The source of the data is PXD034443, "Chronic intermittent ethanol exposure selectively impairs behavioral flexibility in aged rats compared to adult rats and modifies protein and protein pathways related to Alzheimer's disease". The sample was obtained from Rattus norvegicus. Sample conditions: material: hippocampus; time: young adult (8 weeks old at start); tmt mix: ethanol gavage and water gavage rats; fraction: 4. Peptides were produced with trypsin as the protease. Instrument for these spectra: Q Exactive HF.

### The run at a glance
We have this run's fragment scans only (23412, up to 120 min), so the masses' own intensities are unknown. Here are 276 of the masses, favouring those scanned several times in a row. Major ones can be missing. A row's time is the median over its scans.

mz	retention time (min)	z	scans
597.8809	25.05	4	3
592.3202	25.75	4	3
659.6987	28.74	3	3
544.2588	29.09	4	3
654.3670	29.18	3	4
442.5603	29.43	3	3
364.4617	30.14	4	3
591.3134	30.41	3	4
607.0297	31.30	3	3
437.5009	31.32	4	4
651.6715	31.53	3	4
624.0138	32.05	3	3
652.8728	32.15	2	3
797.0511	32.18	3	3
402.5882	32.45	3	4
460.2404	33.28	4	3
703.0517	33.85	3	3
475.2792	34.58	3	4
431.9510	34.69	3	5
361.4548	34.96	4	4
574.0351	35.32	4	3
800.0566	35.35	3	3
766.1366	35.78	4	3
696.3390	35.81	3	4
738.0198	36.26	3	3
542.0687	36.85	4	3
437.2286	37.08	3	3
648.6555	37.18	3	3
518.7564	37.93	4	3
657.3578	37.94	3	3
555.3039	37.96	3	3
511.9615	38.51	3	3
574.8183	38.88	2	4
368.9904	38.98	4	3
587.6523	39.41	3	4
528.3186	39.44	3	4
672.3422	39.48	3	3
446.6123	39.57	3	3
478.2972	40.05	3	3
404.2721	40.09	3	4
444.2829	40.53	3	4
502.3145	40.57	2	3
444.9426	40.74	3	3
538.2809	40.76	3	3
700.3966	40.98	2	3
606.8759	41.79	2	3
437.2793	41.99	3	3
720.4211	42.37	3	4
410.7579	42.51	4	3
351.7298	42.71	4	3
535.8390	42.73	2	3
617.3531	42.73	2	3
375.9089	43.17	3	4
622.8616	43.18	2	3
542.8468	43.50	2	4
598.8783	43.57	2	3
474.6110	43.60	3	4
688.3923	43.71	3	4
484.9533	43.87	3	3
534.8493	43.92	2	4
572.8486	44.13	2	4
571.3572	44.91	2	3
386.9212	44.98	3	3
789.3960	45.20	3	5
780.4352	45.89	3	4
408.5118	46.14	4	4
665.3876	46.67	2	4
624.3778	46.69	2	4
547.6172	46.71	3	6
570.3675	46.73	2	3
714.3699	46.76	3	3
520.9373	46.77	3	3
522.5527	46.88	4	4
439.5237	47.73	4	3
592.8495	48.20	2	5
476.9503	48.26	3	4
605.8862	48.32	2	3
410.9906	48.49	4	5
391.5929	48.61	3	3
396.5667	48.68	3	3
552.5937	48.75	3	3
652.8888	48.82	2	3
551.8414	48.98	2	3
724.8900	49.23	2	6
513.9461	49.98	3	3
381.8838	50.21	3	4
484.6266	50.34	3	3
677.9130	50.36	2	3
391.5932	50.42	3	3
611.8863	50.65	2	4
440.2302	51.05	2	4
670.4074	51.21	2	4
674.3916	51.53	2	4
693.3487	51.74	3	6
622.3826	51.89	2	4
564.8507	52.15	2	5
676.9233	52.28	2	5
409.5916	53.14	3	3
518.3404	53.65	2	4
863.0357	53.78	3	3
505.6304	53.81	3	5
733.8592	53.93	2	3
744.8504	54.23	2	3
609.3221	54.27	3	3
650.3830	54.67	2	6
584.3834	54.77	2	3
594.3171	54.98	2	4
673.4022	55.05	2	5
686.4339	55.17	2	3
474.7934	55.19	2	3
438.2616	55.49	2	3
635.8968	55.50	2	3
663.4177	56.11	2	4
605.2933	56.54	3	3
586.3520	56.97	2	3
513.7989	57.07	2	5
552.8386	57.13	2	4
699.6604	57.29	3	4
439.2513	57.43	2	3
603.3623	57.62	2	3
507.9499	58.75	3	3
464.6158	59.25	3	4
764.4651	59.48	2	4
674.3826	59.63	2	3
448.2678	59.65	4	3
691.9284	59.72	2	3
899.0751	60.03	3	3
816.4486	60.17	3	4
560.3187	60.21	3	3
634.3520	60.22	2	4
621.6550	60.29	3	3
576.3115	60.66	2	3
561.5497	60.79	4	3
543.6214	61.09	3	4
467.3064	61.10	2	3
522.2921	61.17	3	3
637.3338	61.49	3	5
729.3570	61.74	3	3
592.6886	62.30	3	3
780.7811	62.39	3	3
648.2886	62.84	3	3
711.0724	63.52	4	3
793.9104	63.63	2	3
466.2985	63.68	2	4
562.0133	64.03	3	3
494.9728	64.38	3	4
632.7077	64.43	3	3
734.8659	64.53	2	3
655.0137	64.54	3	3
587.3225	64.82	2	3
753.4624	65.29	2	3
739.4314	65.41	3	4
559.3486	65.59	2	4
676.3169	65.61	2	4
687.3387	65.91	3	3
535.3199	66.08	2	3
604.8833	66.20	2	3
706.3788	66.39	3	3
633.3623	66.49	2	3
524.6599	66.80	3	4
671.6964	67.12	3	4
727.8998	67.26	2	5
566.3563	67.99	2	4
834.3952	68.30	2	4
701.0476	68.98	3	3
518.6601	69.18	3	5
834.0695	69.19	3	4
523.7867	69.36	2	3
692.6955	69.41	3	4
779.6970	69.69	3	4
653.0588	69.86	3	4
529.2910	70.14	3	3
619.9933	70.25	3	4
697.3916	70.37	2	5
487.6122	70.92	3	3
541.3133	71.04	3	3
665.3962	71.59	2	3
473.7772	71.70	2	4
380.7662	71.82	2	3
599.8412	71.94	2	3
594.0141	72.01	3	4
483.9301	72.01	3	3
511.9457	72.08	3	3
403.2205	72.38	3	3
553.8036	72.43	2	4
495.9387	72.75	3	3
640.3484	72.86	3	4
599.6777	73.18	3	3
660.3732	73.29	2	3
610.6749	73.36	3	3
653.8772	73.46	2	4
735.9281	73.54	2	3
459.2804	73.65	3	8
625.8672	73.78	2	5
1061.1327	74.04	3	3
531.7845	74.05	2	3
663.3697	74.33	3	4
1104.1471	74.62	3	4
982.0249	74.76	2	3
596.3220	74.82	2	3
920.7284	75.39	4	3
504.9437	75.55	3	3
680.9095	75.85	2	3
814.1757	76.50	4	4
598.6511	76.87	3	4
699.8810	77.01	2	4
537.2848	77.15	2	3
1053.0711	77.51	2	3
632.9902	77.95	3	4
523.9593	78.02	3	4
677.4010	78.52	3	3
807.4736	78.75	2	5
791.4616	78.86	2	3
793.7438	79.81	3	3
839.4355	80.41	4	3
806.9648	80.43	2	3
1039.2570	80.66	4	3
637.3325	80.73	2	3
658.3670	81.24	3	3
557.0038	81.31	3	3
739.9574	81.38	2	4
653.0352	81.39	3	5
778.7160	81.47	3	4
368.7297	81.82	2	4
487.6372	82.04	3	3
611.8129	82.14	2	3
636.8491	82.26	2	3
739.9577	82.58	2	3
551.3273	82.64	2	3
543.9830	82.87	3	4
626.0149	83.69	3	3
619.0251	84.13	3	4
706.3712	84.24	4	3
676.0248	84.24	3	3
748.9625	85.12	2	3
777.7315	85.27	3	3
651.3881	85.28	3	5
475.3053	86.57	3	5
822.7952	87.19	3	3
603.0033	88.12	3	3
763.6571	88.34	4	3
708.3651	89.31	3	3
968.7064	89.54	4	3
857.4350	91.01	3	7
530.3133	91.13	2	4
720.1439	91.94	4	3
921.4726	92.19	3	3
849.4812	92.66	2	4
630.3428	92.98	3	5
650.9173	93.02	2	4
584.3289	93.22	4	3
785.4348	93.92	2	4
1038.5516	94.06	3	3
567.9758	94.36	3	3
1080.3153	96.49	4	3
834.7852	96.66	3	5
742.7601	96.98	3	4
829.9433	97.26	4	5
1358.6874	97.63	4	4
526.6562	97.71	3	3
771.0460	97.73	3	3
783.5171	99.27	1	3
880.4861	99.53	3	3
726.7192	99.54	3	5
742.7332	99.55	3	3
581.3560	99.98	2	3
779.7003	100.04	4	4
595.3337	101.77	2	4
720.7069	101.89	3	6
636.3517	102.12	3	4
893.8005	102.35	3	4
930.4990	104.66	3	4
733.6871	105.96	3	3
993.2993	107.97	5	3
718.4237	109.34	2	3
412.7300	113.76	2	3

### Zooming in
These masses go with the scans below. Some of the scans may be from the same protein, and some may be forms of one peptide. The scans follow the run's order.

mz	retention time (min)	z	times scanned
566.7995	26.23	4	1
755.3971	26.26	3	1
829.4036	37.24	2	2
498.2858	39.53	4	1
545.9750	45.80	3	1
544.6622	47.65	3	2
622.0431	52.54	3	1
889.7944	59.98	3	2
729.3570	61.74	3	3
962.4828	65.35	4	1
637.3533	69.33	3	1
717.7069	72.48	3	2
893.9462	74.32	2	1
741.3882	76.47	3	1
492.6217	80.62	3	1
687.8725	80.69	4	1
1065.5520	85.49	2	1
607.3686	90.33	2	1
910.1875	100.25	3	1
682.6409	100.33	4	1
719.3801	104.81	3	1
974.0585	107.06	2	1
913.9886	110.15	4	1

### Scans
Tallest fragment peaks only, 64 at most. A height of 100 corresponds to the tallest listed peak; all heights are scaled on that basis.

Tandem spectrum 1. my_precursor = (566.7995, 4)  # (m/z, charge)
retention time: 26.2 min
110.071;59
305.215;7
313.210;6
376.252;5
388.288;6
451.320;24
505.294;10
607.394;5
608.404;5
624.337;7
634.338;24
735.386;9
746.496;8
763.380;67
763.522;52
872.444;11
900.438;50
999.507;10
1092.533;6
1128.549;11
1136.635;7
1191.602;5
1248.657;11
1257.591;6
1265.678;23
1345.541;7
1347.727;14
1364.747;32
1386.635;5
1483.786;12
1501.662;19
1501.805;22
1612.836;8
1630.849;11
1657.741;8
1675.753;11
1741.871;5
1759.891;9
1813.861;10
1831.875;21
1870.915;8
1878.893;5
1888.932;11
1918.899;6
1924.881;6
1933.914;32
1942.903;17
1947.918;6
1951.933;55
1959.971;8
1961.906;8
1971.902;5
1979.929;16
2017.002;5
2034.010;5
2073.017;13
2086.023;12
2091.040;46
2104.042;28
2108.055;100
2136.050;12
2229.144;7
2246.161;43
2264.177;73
Annotation:
451.320,y1
763.522,y3
1136.635,y6
1265.678,y7
1364.747,y8
1501.805,y9
1630.849,y10
1759.891,y11
1888.932,y12
376.252,b1
505.294,b2
634.338,b3
763.380,b4
900.438,b5
999.507,b6
1128.549,b7
1257.591,b8
1386.635,b9
1501.662,b10
1813.861,b12
746.496,y3-NH3
1248.657,y7-NH3
624.337,y7-H2O 2+
1347.727,y8-NH3
1483.786,y9-H2O
1612.836,y10-H2O
1741.871,y11-H2O
1870.915,y12-H2O
735.386,a4
872.444,a5
2264.177,prec
313.210,internal RR
110.071,imm H
305.215,cleaved tag
Rank 1: [TMTpro]-AEEEHVEEEDRRK[TMTpro]
How sure: high

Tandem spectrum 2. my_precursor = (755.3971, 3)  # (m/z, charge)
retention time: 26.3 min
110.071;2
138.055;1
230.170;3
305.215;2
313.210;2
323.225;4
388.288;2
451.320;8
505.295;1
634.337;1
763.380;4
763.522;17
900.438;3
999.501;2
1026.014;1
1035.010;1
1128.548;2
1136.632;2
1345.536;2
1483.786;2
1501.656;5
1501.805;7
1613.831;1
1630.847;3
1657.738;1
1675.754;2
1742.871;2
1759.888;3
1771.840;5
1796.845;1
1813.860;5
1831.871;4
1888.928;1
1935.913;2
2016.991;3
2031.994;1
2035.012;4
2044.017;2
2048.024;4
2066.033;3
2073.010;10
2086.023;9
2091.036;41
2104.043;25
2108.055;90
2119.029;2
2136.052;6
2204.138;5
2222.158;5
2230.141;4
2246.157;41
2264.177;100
Same neutral mass as scan 1, in a different charge state and at about the same time. Shared peaks include scan 1's b12, y1, y3, y6, y9, y10, y11 and y12.
Annotation:
451.320,y1
763.522,y3
1136.632,y6
1501.805,y9
1630.847,y10
1759.888,y11
1888.928,y12
505.295,b2
634.337,b3
763.380,b4
900.438,b5
999.501,b6
1128.548,b7
1501.656,b10
1813.860,b12
1483.786,y9-H2O
1613.831,y10-NH3
1742.871,y11-NH3
1796.845,b12-NH3
2264.177,prec
110.071,imm H
305.215,cleaved tag
Rank 1: [TMTpro]-AEEEHVEEEDRRK[TMTpro]
How sure: high

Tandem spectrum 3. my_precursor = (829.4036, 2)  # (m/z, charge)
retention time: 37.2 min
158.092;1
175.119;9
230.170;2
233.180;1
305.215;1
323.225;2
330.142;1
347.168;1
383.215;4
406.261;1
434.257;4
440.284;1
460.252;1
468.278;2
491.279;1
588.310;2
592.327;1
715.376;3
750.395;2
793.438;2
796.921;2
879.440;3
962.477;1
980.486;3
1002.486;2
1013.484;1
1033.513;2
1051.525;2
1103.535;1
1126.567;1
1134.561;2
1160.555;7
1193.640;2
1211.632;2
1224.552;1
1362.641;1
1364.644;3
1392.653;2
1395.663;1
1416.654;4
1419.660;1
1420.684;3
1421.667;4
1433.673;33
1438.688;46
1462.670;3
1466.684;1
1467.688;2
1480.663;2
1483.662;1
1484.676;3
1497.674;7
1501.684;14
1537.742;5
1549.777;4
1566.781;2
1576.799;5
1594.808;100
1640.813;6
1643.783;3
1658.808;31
Annotation:
175.119,y1
347.168,y3
460.252,y4
1224.552,y12
434.257,b1
491.279,b2
592.327,b3
750.395,b5
879.440,b6
980.486,b7
1051.525,b8
158.092,y1-NH3
330.142,y3-NH3
715.376,y7-CH4SO
1002.486,y10-CH4SO
1103.535,y11-CH4SO
1160.555,y12-CH4SO
962.477,b7-H2O
1033.513,b8-H2O
1134.561,b9-CH4SO
406.261,a1
305.215,cleaved tag
Rank 1: [TMTpro]-EGTGTETAM[Oxidation]IGDR
How sure: fairly high

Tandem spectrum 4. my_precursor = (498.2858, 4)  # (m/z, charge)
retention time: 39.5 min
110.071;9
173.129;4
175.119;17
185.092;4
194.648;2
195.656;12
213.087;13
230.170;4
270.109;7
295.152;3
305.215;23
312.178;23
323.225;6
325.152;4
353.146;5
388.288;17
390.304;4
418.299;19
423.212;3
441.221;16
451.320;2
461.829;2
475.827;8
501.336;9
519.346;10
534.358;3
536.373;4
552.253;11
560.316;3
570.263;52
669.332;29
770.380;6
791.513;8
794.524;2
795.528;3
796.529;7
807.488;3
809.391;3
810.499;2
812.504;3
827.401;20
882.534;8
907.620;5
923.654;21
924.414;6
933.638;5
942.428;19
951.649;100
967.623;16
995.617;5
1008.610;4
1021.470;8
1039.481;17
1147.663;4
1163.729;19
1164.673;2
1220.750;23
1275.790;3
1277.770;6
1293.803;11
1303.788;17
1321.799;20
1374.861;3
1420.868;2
Annotation:
175.119,y1
312.178,y2
441.221,y3
570.263,y4
669.332,y5
770.380,y6
827.401,y7
942.428,y8
1039.481,y9
418.299,b1
519.346,b2
951.649,b3
1163.729,b5
1220.750,b6
1321.799,b7
1420.868,b8
295.152,y2-NH3
423.212,y3-H2O
552.253,y4-H2O
809.391,y7-H2O
924.414,y8-H2O
1021.470,y9-H2O
501.336,b2-H2O
933.638,b3-H2O
1303.788,b7-H2O
390.304,a1
923.654,a3
1293.803,a7
185.092,internal PD-CO
213.087,internal PD
270.109,internal PDG
534.358,internal TK[TMTpro]
110.071,imm H
305.215,cleaved tag
Rank 1: [TMTpro]-ITK[TMTpro]PDGTVEEHR
How sure: high

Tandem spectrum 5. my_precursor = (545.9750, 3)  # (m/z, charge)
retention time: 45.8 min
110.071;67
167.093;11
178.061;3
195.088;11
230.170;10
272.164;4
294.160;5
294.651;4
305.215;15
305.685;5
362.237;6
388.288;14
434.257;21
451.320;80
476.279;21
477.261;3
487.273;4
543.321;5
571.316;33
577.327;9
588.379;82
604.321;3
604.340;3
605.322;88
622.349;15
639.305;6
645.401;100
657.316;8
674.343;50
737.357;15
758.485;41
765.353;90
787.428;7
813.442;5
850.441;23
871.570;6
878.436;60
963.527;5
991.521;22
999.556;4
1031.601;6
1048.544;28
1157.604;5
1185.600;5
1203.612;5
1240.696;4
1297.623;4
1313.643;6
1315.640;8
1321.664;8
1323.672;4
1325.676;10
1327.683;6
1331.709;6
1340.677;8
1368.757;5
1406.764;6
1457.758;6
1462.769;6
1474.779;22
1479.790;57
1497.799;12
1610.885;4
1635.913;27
Annotation:
451.320,y1
588.379,y2
645.401,y3
758.485,y4
871.570,y5
1031.601,y6
362.237,b1
476.279,b2
605.322,b3
765.353,b4
878.436,b5
991.521,b6
1048.544,b7
1185.600,b8
577.327,a3
737.357,a4
850.441,a5
963.527,a6
1157.604,a8
1635.913,prec
167.093,internal GH-CO
195.088,internal GH
110.071,imm H
305.215,cleaved tag
Rank 1: [TMTpro]-GNEC[Carbamidomethyl]LLGHK[TMTpro]
How sure: high

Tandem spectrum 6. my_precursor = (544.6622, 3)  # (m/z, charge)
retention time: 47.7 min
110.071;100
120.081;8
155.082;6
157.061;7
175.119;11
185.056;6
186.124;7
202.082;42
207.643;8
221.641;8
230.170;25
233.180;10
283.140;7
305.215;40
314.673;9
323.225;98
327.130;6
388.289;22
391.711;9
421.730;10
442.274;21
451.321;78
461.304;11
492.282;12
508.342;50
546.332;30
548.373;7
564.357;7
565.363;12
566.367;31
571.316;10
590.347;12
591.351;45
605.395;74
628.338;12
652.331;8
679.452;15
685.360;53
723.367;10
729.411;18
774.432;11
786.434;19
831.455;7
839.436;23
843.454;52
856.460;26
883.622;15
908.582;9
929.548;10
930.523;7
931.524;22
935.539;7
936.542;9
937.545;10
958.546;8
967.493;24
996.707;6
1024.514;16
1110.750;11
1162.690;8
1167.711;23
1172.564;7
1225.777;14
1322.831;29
Annotation: none
Rank 1: unidentified

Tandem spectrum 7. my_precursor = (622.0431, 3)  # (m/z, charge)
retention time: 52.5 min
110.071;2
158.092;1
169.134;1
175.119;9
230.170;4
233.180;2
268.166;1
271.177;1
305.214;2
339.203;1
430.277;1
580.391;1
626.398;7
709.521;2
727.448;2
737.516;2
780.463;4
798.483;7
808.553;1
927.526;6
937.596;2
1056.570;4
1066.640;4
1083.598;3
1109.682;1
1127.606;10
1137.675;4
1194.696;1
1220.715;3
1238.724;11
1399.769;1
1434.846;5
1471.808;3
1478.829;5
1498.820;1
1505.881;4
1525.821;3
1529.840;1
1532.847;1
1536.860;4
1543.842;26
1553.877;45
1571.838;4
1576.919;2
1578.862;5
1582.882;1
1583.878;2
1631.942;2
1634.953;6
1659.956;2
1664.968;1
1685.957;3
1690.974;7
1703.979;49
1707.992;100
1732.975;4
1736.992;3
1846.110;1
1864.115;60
Annotation:
175.119,y1
430.277,y4
626.398,y6
727.448,y7
798.483,y8
927.526,y9
1056.570,y10
1127.606,y11
737.516,b1
808.553,b2
937.596,b3
1066.640,b4
1137.675,b5
1238.724,b6
1434.846,b8
1505.881,b9
1576.919,b10
158.092,y1-NH3
271.177,y2-NH3
1220.715,b6-H2O
709.521,a1
1109.682,a5
1864.115,prec
268.166,internal PVA
339.203,internal PVAA
305.214,cleaved tag
Rank 1: [TMTpro]-K[TMTpro]AEEATPVAALR
How sure: high

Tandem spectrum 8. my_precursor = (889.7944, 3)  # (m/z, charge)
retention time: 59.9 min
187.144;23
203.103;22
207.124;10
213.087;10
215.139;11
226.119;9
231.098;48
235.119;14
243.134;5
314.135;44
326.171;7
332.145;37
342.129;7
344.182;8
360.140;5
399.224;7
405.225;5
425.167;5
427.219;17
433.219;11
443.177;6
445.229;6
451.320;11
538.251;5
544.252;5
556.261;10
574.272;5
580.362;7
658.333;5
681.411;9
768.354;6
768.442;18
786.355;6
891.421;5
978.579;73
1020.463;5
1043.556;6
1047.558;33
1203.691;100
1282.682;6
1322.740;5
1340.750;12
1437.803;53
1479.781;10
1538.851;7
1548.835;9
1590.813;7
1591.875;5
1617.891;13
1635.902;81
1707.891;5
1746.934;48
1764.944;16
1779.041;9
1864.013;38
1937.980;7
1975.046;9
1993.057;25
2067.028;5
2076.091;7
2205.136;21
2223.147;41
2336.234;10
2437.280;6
Annotation:
451.320,y1
580.362,y2
681.411,y3
768.442,y4
978.579,y6
1203.691,y8
1340.750,y9
1437.803,y10
1538.851,y11
1635.902,y12
1764.944,y13
1864.013,y14
1993.057,y15
1047.558,y16 2+
2223.147,y17
2336.234,y18
2437.280,y19
231.098,b2
332.145,b3
445.229,b4
574.272,b5
1322.740,y9-H2O
1617.891,y12-H2O
1746.934,y13-H2O
1975.046,y15-H2O
2076.091,y16-H2O
2205.136,y17-H2O
213.087,b2-H2O
314.135,b3-H2O
427.219,b4-H2O
556.261,b5-H2O
786.355,b7-H2O
203.103,a2
187.144,internal TI-CO
207.124,internal PH-CO
215.139,internal TI
226.119,internal PQ
235.119,internal PH
243.134,internal IE
326.171,internal VEP
342.129,internal ETE-H2O
344.182,internal ETI
360.140,internal ETE
399.224,internal PLST
433.219,internal PTPH
658.333,internal PTPHPQ
Rank 1: TETIETEVEPTPHPQPLSTEK[TMTpro]
How sure: high

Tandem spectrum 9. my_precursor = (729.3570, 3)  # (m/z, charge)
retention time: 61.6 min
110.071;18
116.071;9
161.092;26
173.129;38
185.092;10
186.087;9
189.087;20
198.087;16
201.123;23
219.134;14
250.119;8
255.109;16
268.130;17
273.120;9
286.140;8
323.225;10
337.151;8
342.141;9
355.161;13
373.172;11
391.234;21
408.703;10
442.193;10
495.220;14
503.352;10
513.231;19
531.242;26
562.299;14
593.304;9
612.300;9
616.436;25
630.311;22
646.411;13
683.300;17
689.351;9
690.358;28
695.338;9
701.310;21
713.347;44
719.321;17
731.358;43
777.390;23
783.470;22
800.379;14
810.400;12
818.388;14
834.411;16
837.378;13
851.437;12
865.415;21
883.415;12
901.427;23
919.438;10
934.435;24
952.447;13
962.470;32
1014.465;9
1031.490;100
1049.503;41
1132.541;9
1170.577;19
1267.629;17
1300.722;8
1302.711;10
Annotation:
219.134,y2
1170.577,y12
1267.629,y13
189.087,b2
286.140,b3
373.172,b4
719.321,b8
818.388,b9
919.438,b10
201.123,y2-H2O
268.130,b3-H2O
355.161,b4-H2O
701.310,b8-H2O
800.379,b9-H2O
901.427,b10-H2O
161.092,a2
255.109,internal QSG-H2O
273.120,internal QSG
391.234,internal PPPV
531.242,internal PSTSSA
562.299,internal PPPVGN
593.304,internal PPVGNQ
Rank 1: TSPSTSSAVTPPPVGNQSGQSIS
How sure: fairly high

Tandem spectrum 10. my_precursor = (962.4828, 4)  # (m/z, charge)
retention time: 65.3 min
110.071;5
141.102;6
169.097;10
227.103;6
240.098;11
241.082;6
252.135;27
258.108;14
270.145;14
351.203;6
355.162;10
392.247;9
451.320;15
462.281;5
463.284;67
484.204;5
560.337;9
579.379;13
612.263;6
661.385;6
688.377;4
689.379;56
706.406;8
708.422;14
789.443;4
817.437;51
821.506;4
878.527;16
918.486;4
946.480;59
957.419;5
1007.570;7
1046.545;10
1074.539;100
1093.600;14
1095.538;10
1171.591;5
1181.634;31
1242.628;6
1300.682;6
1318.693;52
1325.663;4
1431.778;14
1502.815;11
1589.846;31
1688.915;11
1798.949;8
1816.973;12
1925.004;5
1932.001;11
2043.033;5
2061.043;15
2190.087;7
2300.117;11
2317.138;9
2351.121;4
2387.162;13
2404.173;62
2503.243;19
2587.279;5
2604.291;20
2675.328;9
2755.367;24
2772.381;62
Annotation:
451.320,y1
579.379,y2
708.422,y3
821.506,y4
878.527,y5
1007.570,y6
1181.634,y8
1318.693,y9
1431.778,y10
1502.815,y11
1589.846,y12
1688.915,y13
1816.973,y14
1932.001,y15
2061.043,y16
2190.087,y17
1095.538,y17 2+
392.247,b1
463.284,b2
560.337,b3
689.379,b4
817.437,b5
946.480,b6
1074.539,b7
1171.591,b8
1242.628,b9
1300.682,y9-H2O
1798.949,y14-H2O
2043.033,y16-H2O
2300.117,y18-H2O
2387.162,y19-H2O
2587.279,y21-H2O
2755.367,y23-H2O
1325.663,b10-H2O
661.385,a4
789.443,a5
918.486,a6
1046.545,a7
141.102,internal AP-CO
169.097,internal AP
227.103,internal PE
240.098,internal EQ-H2O
252.135,internal PAT-H2O
258.108,internal EQ
270.145,internal PAT
355.162,internal PEQ
484.204,internal PEQE
612.263,internal PEQEQ
110.071,imm H
Rank 1: [TMTpro]-SAPEQEQPATVSQEEDQVSAIHSSEGLEQK[TMTpro]
How sure: high

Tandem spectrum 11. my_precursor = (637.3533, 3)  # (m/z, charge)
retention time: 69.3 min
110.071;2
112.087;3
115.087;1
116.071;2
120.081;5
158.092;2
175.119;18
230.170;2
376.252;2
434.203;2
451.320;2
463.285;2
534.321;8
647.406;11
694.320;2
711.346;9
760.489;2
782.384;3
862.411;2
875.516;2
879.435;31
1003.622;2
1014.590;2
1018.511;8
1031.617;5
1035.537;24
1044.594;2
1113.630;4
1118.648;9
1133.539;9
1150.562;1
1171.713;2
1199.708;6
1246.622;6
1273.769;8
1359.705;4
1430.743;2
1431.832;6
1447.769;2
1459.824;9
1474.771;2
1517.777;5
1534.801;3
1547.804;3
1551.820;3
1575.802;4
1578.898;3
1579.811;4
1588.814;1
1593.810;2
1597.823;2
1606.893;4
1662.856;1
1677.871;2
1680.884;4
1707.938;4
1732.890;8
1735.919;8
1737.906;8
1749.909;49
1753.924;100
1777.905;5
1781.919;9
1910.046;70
Annotation:
175.119,y1
711.346,y5
782.384,y6
879.435,y7
1035.537,y8
1150.562,y9
1447.769,y12
1534.801,y13
376.252,b1
463.285,b2
534.321,b3
647.406,b4
760.489,b5
875.516,b6
1031.617,b7
1199.708,b9
1459.824,b11
1606.893,b12
158.092,y1-NH3
434.203,y3-NH3
694.320,y5-NH3
862.411,y7-NH3
1018.511,y8-NH3
1133.539,y9-NH3
1246.622,y10-NH3
1359.705,y11-NH3
1430.743,y12-NH3
1517.777,y13-NH3
1014.590,b7-NH3
1003.622,a7
1171.713,a9
1431.832,a11
1578.898,a12
1910.046,prec
112.087,imm R-NH3
120.081,imm F
Rank 1: [TMTpro]-ASALIDRPAPYFER
How sure: high

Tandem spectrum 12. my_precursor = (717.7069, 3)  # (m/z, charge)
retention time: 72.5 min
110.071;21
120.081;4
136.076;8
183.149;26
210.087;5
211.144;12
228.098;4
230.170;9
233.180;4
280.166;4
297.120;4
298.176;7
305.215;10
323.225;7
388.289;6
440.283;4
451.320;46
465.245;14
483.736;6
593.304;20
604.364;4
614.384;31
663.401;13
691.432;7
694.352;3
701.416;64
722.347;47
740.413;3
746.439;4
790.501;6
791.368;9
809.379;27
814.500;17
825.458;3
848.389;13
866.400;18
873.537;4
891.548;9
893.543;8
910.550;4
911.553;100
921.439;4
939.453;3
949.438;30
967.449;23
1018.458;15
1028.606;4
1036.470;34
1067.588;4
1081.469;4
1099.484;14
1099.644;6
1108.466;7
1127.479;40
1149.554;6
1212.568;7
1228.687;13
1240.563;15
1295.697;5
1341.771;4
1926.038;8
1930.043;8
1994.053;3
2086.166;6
Annotation:
451.320,y1
614.384,y2
701.416,y3
814.500,y4
911.553,y5
465.245,b1
593.304,b2
722.347,b3
809.379,b4
866.400,b5
967.449,b6
1127.479,b7
1240.563,b8
893.543,y5-H2O
791.368,b4-H2O
848.389,b5-H2O
949.438,b6-H2O
694.352,a3
939.453,a6
1099.484,a7
1212.568,a8
183.149,internal IP-CO
211.144,internal IP
280.166,internal PLS-H2O
298.176,internal PLS
136.076,imm Y
305.215,cleaved tag
Rank 1: [TMTpro]-C[Carbamidomethyl]QESGTC[Carbamidomethyl]IPLSYK[TMTpro]
How sure: high

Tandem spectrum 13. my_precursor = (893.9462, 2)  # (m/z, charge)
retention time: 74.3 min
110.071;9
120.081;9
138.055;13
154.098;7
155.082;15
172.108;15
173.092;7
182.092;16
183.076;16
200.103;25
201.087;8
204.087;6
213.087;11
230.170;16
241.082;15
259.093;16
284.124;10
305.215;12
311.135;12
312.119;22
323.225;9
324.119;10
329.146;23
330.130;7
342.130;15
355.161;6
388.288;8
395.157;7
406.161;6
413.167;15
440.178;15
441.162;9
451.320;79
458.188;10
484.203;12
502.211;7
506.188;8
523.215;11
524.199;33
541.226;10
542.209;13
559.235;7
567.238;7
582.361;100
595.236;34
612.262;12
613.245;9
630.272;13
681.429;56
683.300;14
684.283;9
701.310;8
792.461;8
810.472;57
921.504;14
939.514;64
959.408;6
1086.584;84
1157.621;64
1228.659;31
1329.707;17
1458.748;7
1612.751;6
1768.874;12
Annotation:
451.320,y1
582.361,y2
681.429,y3
810.472,y4
939.514,y5
1086.584,y6
1157.621,y7
1228.659,y8
1329.707,y9
1458.748,y10
200.103,b2
329.146,b3
458.188,b4
559.235,b5
630.272,b6
701.310,b7
792.461,y4-H2O
921.504,y5-H2O
182.092,b2-H2O
183.076,b2-NH3
311.135,b3-H2O
312.119,b3-NH3
440.178,b4-H2O
441.162,b4-NH3
541.226,b5-H2O
542.209,b5-NH3
612.262,b6-H2O
613.245,b6-NH3
683.300,b7-H2O
684.283,b7-NH3
959.408,b9-H2O
172.108,a2
155.082,internal TA-H2O
173.092,internal TA
201.087,internal AE
241.082,internal EE-H2O
259.093,internal EE
330.130,internal AEE
406.161,internal FEE
120.081,imm F
305.215,cleaved tag
Rank 1: QAEETAAFEEVMK[TMTpro]
How sure: high

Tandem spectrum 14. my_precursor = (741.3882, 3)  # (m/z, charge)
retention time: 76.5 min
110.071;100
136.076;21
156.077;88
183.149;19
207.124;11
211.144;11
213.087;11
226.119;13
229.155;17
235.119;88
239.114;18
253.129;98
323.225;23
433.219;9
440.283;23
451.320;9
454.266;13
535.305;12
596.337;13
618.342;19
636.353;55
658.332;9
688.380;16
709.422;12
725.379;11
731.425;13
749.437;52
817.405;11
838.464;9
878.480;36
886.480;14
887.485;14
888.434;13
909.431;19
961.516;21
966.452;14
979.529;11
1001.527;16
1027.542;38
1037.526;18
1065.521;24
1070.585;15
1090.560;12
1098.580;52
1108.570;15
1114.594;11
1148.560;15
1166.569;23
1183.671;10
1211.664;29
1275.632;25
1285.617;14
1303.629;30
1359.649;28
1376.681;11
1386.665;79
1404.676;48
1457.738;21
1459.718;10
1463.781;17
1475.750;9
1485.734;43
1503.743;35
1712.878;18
Annotation:
229.155,y2
454.266,y4
688.380,y6
886.480,y8
1114.594,y10
535.305,b2
636.353,b3
749.437,b4
878.480,b5
979.529,b6
1108.570,b7
211.144,y2-H2O
618.342,b3-H2O
731.425,b4-H2O
961.516,b6-H2O
1090.560,b7-H2O
1037.526,b16-NH3 2+
433.219,internal PTPH
658.332,internal PTPHPQ
110.071,imm H
887.485,y8 M+1
Rank 1: [TMTpro]-TETIETEVEPTPHPQPL
How sure: high

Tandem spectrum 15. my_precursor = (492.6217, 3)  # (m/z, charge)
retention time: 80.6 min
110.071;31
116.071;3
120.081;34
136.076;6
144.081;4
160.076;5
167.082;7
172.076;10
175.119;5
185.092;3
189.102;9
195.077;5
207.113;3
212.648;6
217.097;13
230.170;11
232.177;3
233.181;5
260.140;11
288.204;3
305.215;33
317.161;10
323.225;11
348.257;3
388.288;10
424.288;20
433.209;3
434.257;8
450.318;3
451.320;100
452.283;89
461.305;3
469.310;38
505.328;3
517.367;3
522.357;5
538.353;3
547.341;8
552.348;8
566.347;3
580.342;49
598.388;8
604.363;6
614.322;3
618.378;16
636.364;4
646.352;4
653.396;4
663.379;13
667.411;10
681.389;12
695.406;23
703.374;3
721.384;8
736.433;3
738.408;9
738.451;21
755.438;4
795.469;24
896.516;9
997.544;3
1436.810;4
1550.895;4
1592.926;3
Annotation:
451.320,y1
598.388,y2
667.411,y3
738.451,y4
795.469,y5
896.516,y6
452.283,b1
580.342,b2
681.389,b3
738.408,b4
663.379,b3-H2O
721.384,b4-NH3
424.288,a1
552.348,a2
653.396,a3
189.102,internal S[Dehydrated]F-CO
217.097,internal S[Dehydrated]F
120.081,imm F
305.215,cleaved tag
Rank 1: [TMTpro]-FQTGAS[Dehydrated]FK[TMTpro]
How sure: fairly high

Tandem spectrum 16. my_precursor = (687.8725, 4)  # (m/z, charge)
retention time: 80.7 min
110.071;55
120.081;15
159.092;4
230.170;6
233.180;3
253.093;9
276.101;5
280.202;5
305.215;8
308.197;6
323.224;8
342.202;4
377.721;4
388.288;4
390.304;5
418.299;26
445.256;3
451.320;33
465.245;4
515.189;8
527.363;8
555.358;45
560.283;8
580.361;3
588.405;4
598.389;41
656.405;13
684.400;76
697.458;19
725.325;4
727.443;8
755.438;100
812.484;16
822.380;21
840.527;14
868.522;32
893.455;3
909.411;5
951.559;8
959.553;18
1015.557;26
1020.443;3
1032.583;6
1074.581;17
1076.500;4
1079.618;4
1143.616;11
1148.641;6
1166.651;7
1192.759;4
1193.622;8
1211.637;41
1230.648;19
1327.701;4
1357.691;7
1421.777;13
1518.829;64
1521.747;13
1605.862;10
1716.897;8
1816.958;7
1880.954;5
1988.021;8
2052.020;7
Annotation:
451.320,y1
598.389,y2
697.458,y3
812.484,y4
959.553,y5
1074.581,y6
1211.637,y7
1421.777,y9
1518.829,y10
1605.862,y11
1880.954,y13
418.299,b1
555.358,b2
684.400,b3
755.438,b4
868.522,b5
1015.557,b6
1143.616,b7
1230.648,b8
1327.701,b9
2052.020,b15
1193.622,y7-H2O
1716.897,y12-NH3
1816.958,y13-CH4SO
951.559,b6-CH4SO
1079.618,b7-CH4SO
1166.651,b8-CH4SO
1988.021,b15-CH4SO
390.304,a1
527.363,a2
656.405,a3
727.443,a4
840.527,a5
253.093,internal HD
276.101,internal M[Oxidation]Q
308.197,internal PPI
445.256,internal PPIH
515.189,internal HDFD
560.283,internal PPIHD
725.325,internal PIHDFD
110.071,imm H
120.081,imm F
305.215,cleaved tag
Rank 1: [TMTpro]-IHEAIM[Oxidation]QSPPIHDFDVFK[TMTpro]
How sure: high

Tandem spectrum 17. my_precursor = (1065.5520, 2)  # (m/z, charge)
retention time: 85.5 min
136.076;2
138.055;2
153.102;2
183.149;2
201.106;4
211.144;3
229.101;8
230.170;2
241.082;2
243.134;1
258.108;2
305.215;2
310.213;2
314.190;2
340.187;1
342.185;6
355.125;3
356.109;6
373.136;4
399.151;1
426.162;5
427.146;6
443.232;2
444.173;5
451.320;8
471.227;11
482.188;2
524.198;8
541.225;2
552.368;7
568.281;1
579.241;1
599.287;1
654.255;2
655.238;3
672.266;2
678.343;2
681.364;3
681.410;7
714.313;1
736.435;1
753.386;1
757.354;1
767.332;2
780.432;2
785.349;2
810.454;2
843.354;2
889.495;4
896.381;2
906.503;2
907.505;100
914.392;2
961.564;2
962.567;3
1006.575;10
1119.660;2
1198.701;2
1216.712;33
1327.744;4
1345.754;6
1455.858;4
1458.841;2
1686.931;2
Annotation:
451.320,y1
552.368,y2
681.410,y3
810.454,y4
907.505,y5
1006.575,y6
1119.660,y7
1216.712,y8
1345.754,y9
1458.841,y10
1686.931,y12
258.108,b2
373.136,b3
444.173,b4
541.225,b5
672.266,b6
785.349,b7
914.392,b8
889.495,y5-H2O
1198.701,y8-H2O
1327.744,y9-H2O
241.082,b2-NH3
355.125,b3-H2O
356.109,b3-NH3
426.162,b4-H2O
427.146,b4-NH3
524.198,b5-NH3
654.255,b6-H2O
655.238,b6-NH3
896.381,b8-H2O
757.354,a7
183.149,internal PL-CO
201.106,internal PM-CO
211.144,internal PL
229.101,internal PM
243.134,internal IE
310.213,internal PLV
340.187,internal IEP
342.185,internal PMI
471.227,internal PMIE
568.281,internal PMIEP
681.364,internal PMIEPL
305.215,cleaved tag
Rank 1: QEDAPMIEPLVPEETK[TMTpro]
How sure: high

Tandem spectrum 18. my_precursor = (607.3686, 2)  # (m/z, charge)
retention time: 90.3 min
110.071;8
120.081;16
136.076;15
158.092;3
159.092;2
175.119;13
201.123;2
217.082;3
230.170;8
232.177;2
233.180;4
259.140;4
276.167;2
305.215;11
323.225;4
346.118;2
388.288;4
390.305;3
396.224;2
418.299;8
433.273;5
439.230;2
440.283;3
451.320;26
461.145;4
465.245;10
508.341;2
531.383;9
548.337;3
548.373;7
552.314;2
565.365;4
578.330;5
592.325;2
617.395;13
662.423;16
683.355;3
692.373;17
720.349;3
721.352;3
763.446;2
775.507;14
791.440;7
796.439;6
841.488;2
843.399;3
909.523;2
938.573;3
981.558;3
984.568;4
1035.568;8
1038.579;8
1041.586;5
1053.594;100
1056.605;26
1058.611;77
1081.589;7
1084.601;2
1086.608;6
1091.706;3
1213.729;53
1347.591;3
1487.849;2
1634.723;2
Annotation:
175.119,y1
276.167,y2
439.230,y3
552.314,y4
683.355,y5
796.439,y6
418.299,b1
531.383,b2
662.423,b3
775.507,b4
938.573,b5
158.092,y1-NH3
259.140,y2-NH3
390.305,a1
1213.729,prec
136.076,imm Y
305.215,cleaved tag
Rank 1: [TMTpro]-LLMLYTR
How sure: high

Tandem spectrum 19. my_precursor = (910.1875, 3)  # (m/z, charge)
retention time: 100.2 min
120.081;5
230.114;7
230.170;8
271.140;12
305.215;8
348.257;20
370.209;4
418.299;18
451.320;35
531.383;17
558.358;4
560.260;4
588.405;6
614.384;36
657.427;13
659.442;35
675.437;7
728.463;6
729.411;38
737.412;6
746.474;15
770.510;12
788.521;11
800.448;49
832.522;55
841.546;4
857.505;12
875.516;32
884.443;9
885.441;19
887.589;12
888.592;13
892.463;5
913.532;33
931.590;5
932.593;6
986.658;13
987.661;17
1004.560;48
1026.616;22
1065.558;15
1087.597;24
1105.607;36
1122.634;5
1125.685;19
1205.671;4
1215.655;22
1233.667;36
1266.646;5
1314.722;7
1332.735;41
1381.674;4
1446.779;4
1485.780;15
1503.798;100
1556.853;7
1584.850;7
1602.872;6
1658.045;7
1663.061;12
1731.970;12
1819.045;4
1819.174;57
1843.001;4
Annotation:
451.320,y1
614.384,y2
729.411,y3
800.448,y4
913.532,y5
1026.616,y6
1125.685,y7
418.299,b1
531.383,b2
659.442,b3
746.474,b4
875.516,b5
1004.560,b6
1105.607,b7
1233.667,b8
1332.735,b9
1446.779,b10
1503.798,b11
1602.872,b12
728.463,b4-H2O
857.505,b5-H2O
1087.597,b7-H2O
1215.655,b8-H2O
1314.722,b9-H2O
1485.780,b11-H2O
1584.850,b12-H2O
1205.671,a8
230.114,internal TQ
271.140,internal VNG
370.209,internal VNGV
305.215,cleaved tag
Rank 1: [TMTpro]-LIQSEETQVNGVVILADYK[TMTpro] picked at isotope +1
How sure: high

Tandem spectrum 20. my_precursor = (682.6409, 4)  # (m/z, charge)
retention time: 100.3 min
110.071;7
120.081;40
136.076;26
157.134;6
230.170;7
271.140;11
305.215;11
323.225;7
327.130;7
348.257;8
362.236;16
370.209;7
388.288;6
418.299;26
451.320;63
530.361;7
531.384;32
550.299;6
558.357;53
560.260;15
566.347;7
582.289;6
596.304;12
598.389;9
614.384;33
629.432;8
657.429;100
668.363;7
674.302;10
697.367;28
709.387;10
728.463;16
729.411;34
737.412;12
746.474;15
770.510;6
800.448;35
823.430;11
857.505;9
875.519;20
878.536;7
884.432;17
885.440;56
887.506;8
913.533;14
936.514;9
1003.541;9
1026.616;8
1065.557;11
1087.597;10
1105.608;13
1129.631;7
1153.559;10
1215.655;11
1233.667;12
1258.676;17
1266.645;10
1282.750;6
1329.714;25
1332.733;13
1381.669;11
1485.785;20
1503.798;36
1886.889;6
Annotation:
451.320,y1
614.384,y2
729.411,y3
800.448,y4
913.533,y5
1026.616,y6
418.299,b1
531.384,b2
746.474,b4
875.519,b5
1105.608,b7
1233.667,b8
1332.733,b9
1503.798,b11
728.463,b4-H2O
857.505,b5-H2O
1087.597,b7-H2O
1215.655,b8-H2O
1485.785,b11-H2O
271.140,internal VNG
370.209,internal VNGV
136.076,imm Y
305.215,cleaved tag
Rank 1: [TMTpro]-LIQSEETQVNGVVILADYK[TMTpro]
How sure: high

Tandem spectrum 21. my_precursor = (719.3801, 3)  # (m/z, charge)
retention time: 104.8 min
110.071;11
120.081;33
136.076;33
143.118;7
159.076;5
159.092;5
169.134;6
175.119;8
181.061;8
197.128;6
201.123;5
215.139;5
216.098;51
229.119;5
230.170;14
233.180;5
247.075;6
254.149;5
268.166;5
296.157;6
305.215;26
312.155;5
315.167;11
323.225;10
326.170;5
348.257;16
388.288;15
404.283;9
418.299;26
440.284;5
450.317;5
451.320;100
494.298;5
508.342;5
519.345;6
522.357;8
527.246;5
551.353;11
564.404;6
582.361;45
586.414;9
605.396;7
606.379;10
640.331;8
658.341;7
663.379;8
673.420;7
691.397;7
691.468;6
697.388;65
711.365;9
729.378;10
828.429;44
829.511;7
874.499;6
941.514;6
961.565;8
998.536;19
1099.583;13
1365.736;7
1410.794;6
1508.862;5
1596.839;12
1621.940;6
Annotation:
451.320,y1
582.361,y2
697.388,y3
828.429,y4
941.514,y5
998.536,y6
1099.583,y7
216.098,b2
315.167,b3
658.341,b6
729.378,b7
527.246,b5-H2O
640.331,b6-H2O
711.365,b7-H2O
159.076,internal AS
197.128,internal TL-H2O
201.123,internal VE-CO
215.139,internal TL
229.119,internal VE
247.075,internal MD
305.215,cleaved tag
Rank 1: SQVETLASQLTGLMDMK[TMTpro]
How sure: high

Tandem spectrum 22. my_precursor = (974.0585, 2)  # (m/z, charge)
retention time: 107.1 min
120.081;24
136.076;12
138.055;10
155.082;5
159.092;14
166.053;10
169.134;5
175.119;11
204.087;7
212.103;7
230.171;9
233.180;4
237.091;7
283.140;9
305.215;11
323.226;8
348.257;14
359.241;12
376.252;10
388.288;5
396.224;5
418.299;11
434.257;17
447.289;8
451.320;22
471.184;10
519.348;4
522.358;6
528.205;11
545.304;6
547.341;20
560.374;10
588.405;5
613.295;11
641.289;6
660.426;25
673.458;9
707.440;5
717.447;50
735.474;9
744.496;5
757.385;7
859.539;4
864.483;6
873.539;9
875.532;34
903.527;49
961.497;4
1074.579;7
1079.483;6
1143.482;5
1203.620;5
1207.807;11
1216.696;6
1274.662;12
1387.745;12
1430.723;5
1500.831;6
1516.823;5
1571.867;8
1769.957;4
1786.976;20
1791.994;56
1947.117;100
Annotation:
175.119,y1
359.241,y3
545.304,y5
961.497,y9
1074.579,y10
1203.620,y11
1274.662,y12
1387.745,y13
1500.831,y14
1571.867,y15
376.252,b1
447.289,b2
560.374,b3
673.458,b4
744.496,b5
873.539,b6
348.257,a1
1947.117,prec
305.215,cleaved tag
Rank 1: [TMTpro]-AALLAELSSLEADALR
How sure: high

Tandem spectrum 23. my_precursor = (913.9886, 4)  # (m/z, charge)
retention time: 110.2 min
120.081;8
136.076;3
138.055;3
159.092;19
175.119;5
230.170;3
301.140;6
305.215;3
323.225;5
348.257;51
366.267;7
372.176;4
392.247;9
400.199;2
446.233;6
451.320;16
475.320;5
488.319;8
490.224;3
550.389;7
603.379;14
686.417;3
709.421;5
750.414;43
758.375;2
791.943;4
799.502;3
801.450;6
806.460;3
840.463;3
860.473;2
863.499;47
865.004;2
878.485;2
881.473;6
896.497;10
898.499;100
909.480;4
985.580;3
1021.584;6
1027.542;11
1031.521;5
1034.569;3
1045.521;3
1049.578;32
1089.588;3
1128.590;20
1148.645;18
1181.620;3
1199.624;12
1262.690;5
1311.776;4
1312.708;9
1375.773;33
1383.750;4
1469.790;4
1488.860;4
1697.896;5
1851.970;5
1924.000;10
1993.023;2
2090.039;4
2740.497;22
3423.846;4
Annotation:
175.119,y1
488.319,y4
801.450,y7
898.499,y8
1027.542,y9
1128.590,y10
1199.624,y11
1312.708,y12
1383.750,y13
475.320,b2
603.379,b3
750.414,b4
863.499,b5
1049.578,b6
1148.645,b7
1262.690,b8
1375.773,b9
1488.860,b10
1851.970,b13
881.473,y8-NH3
1181.620,y11-H2O
686.417,b4-CH4SO
799.502,b5-CH4SO
985.580,b6-CH4SO
1311.776,b9-CH4SO
348.257,a1
1021.584,a6
909.480,prec-H2O 4+
400.199,internal WVN
120.081,imm F
159.092,imm W
305.215,cleaved tag
Rank 1: [TMTpro]-AVQM[Oxidation]LWVNLIM[Oxidation]DTFASLALATEPPTDSLLR
How sure: high

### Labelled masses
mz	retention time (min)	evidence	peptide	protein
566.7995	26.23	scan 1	[TMTpro]-AEEEHVEEEDRRK[TMTpro]	Epb41l3
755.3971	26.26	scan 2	[TMTpro]-AEEEHVEEEDRRK[TMTpro]	Epb41l3
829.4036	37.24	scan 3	[TMTpro]-EGTGTETAM[Oxidation]IGDR	Fkbp4
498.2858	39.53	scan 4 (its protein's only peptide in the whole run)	[TMTpro]-ITK[TMTpro]PDGTVEEHR	Hax1 (rests on one peptide)
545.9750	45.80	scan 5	[TMTpro]-GNEC[Carbamidomethyl]LLGHK[TMTpro]	Sorl1
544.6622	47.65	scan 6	unknown	-
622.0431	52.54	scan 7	[TMTpro]-K[TMTpro]AEEATPVAALR	Epb41l3
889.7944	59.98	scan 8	TETIETEVEPTPHPQPLSTEK[TMTpro]	Epb41l3
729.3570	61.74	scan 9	TSPSTSSAVTPPPVGNQSGQSIS	Atp2b4
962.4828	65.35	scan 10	[TMTpro]-SAPEQEQPATVSQEEDQVSAIHSSEGLEQK[TMTpro]	Epb41l3
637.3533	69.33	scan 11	[TMTpro]-ASALIDRPAPYFER	Epb41l3
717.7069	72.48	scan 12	[TMTpro]-C[Carbamidomethyl]QESGTC[Carbamidomethyl]IPLSYK[TMTpro]	Sorl1
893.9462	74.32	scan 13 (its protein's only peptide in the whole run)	QAEETAAFEEVMK[TMTpro]	Crtc1 (rests on one peptide)
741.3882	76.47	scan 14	[TMTpro]-TETIETEVEPTPHPQPL	Epb41l3
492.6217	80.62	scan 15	[TMTpro]-FQTGAS[Dehydrated]FK[TMTpro]	Atp2b4
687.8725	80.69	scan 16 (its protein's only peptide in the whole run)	[TMTpro]-IHEAIM[Oxidation]QSPPIHDFDVFK[TMTpro]	Armt1 (rests on one peptide)
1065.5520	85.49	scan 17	QEDAPMIEPLVPEETK[TMTpro]	Epb41l3
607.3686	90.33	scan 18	[TMTpro]-LLMLYTR	Nup93
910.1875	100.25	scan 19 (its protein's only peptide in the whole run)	[TMTpro]-LIQSEETQVNGVVILADYK[TMTpro] picked at isotope +1	Ttpal (rests on one peptide)
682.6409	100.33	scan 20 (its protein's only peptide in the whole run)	[TMTpro]-LIQSEETQVNGVVILADYK[TMTpro]	Ttpal (rests on one peptide)
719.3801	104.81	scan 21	SQVETLASQLTGLMDMK[TMTpro]	Sorl1
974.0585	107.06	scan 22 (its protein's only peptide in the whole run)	[TMTpro]-AALLAELSSLEADALR	Uap1l1 (rests on one peptide)
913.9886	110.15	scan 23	[TMTpro]-AVQM[Oxidation]LWVNLIM[Oxidation]DTFASLALATEPPTDSLLR	Atp2b4 (or a close relative)

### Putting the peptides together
- Scans 1, 2, 7, 8, 10, 11, 14 and 17: 7 peptides of Erythrocyte membrane protein band 4.1-like 3 (Epb41l3, A6KF70). These scans cover residues 422-435, 495-519, 786-801, 846-866 and 932-961 of its 1105 residues.
- Scans 5, 12 and 21: 3 peptides of Sortilin-related receptor (Sorl1, P0DSP1). These scans cover residues 640-648, 992-1008 and 1125-1137 of its 2215 residues.
- Scans 9, 15 and 23: 3 peptides of Isoform XA of Plasma membrane calcium-transporting ATPase 4 (Atp2b4, Q64542-2). These scans cover residues 872-901, 1110-1117 and 1147-1169 of its 1169 residues. 1 of the peptides could also come from a close relative.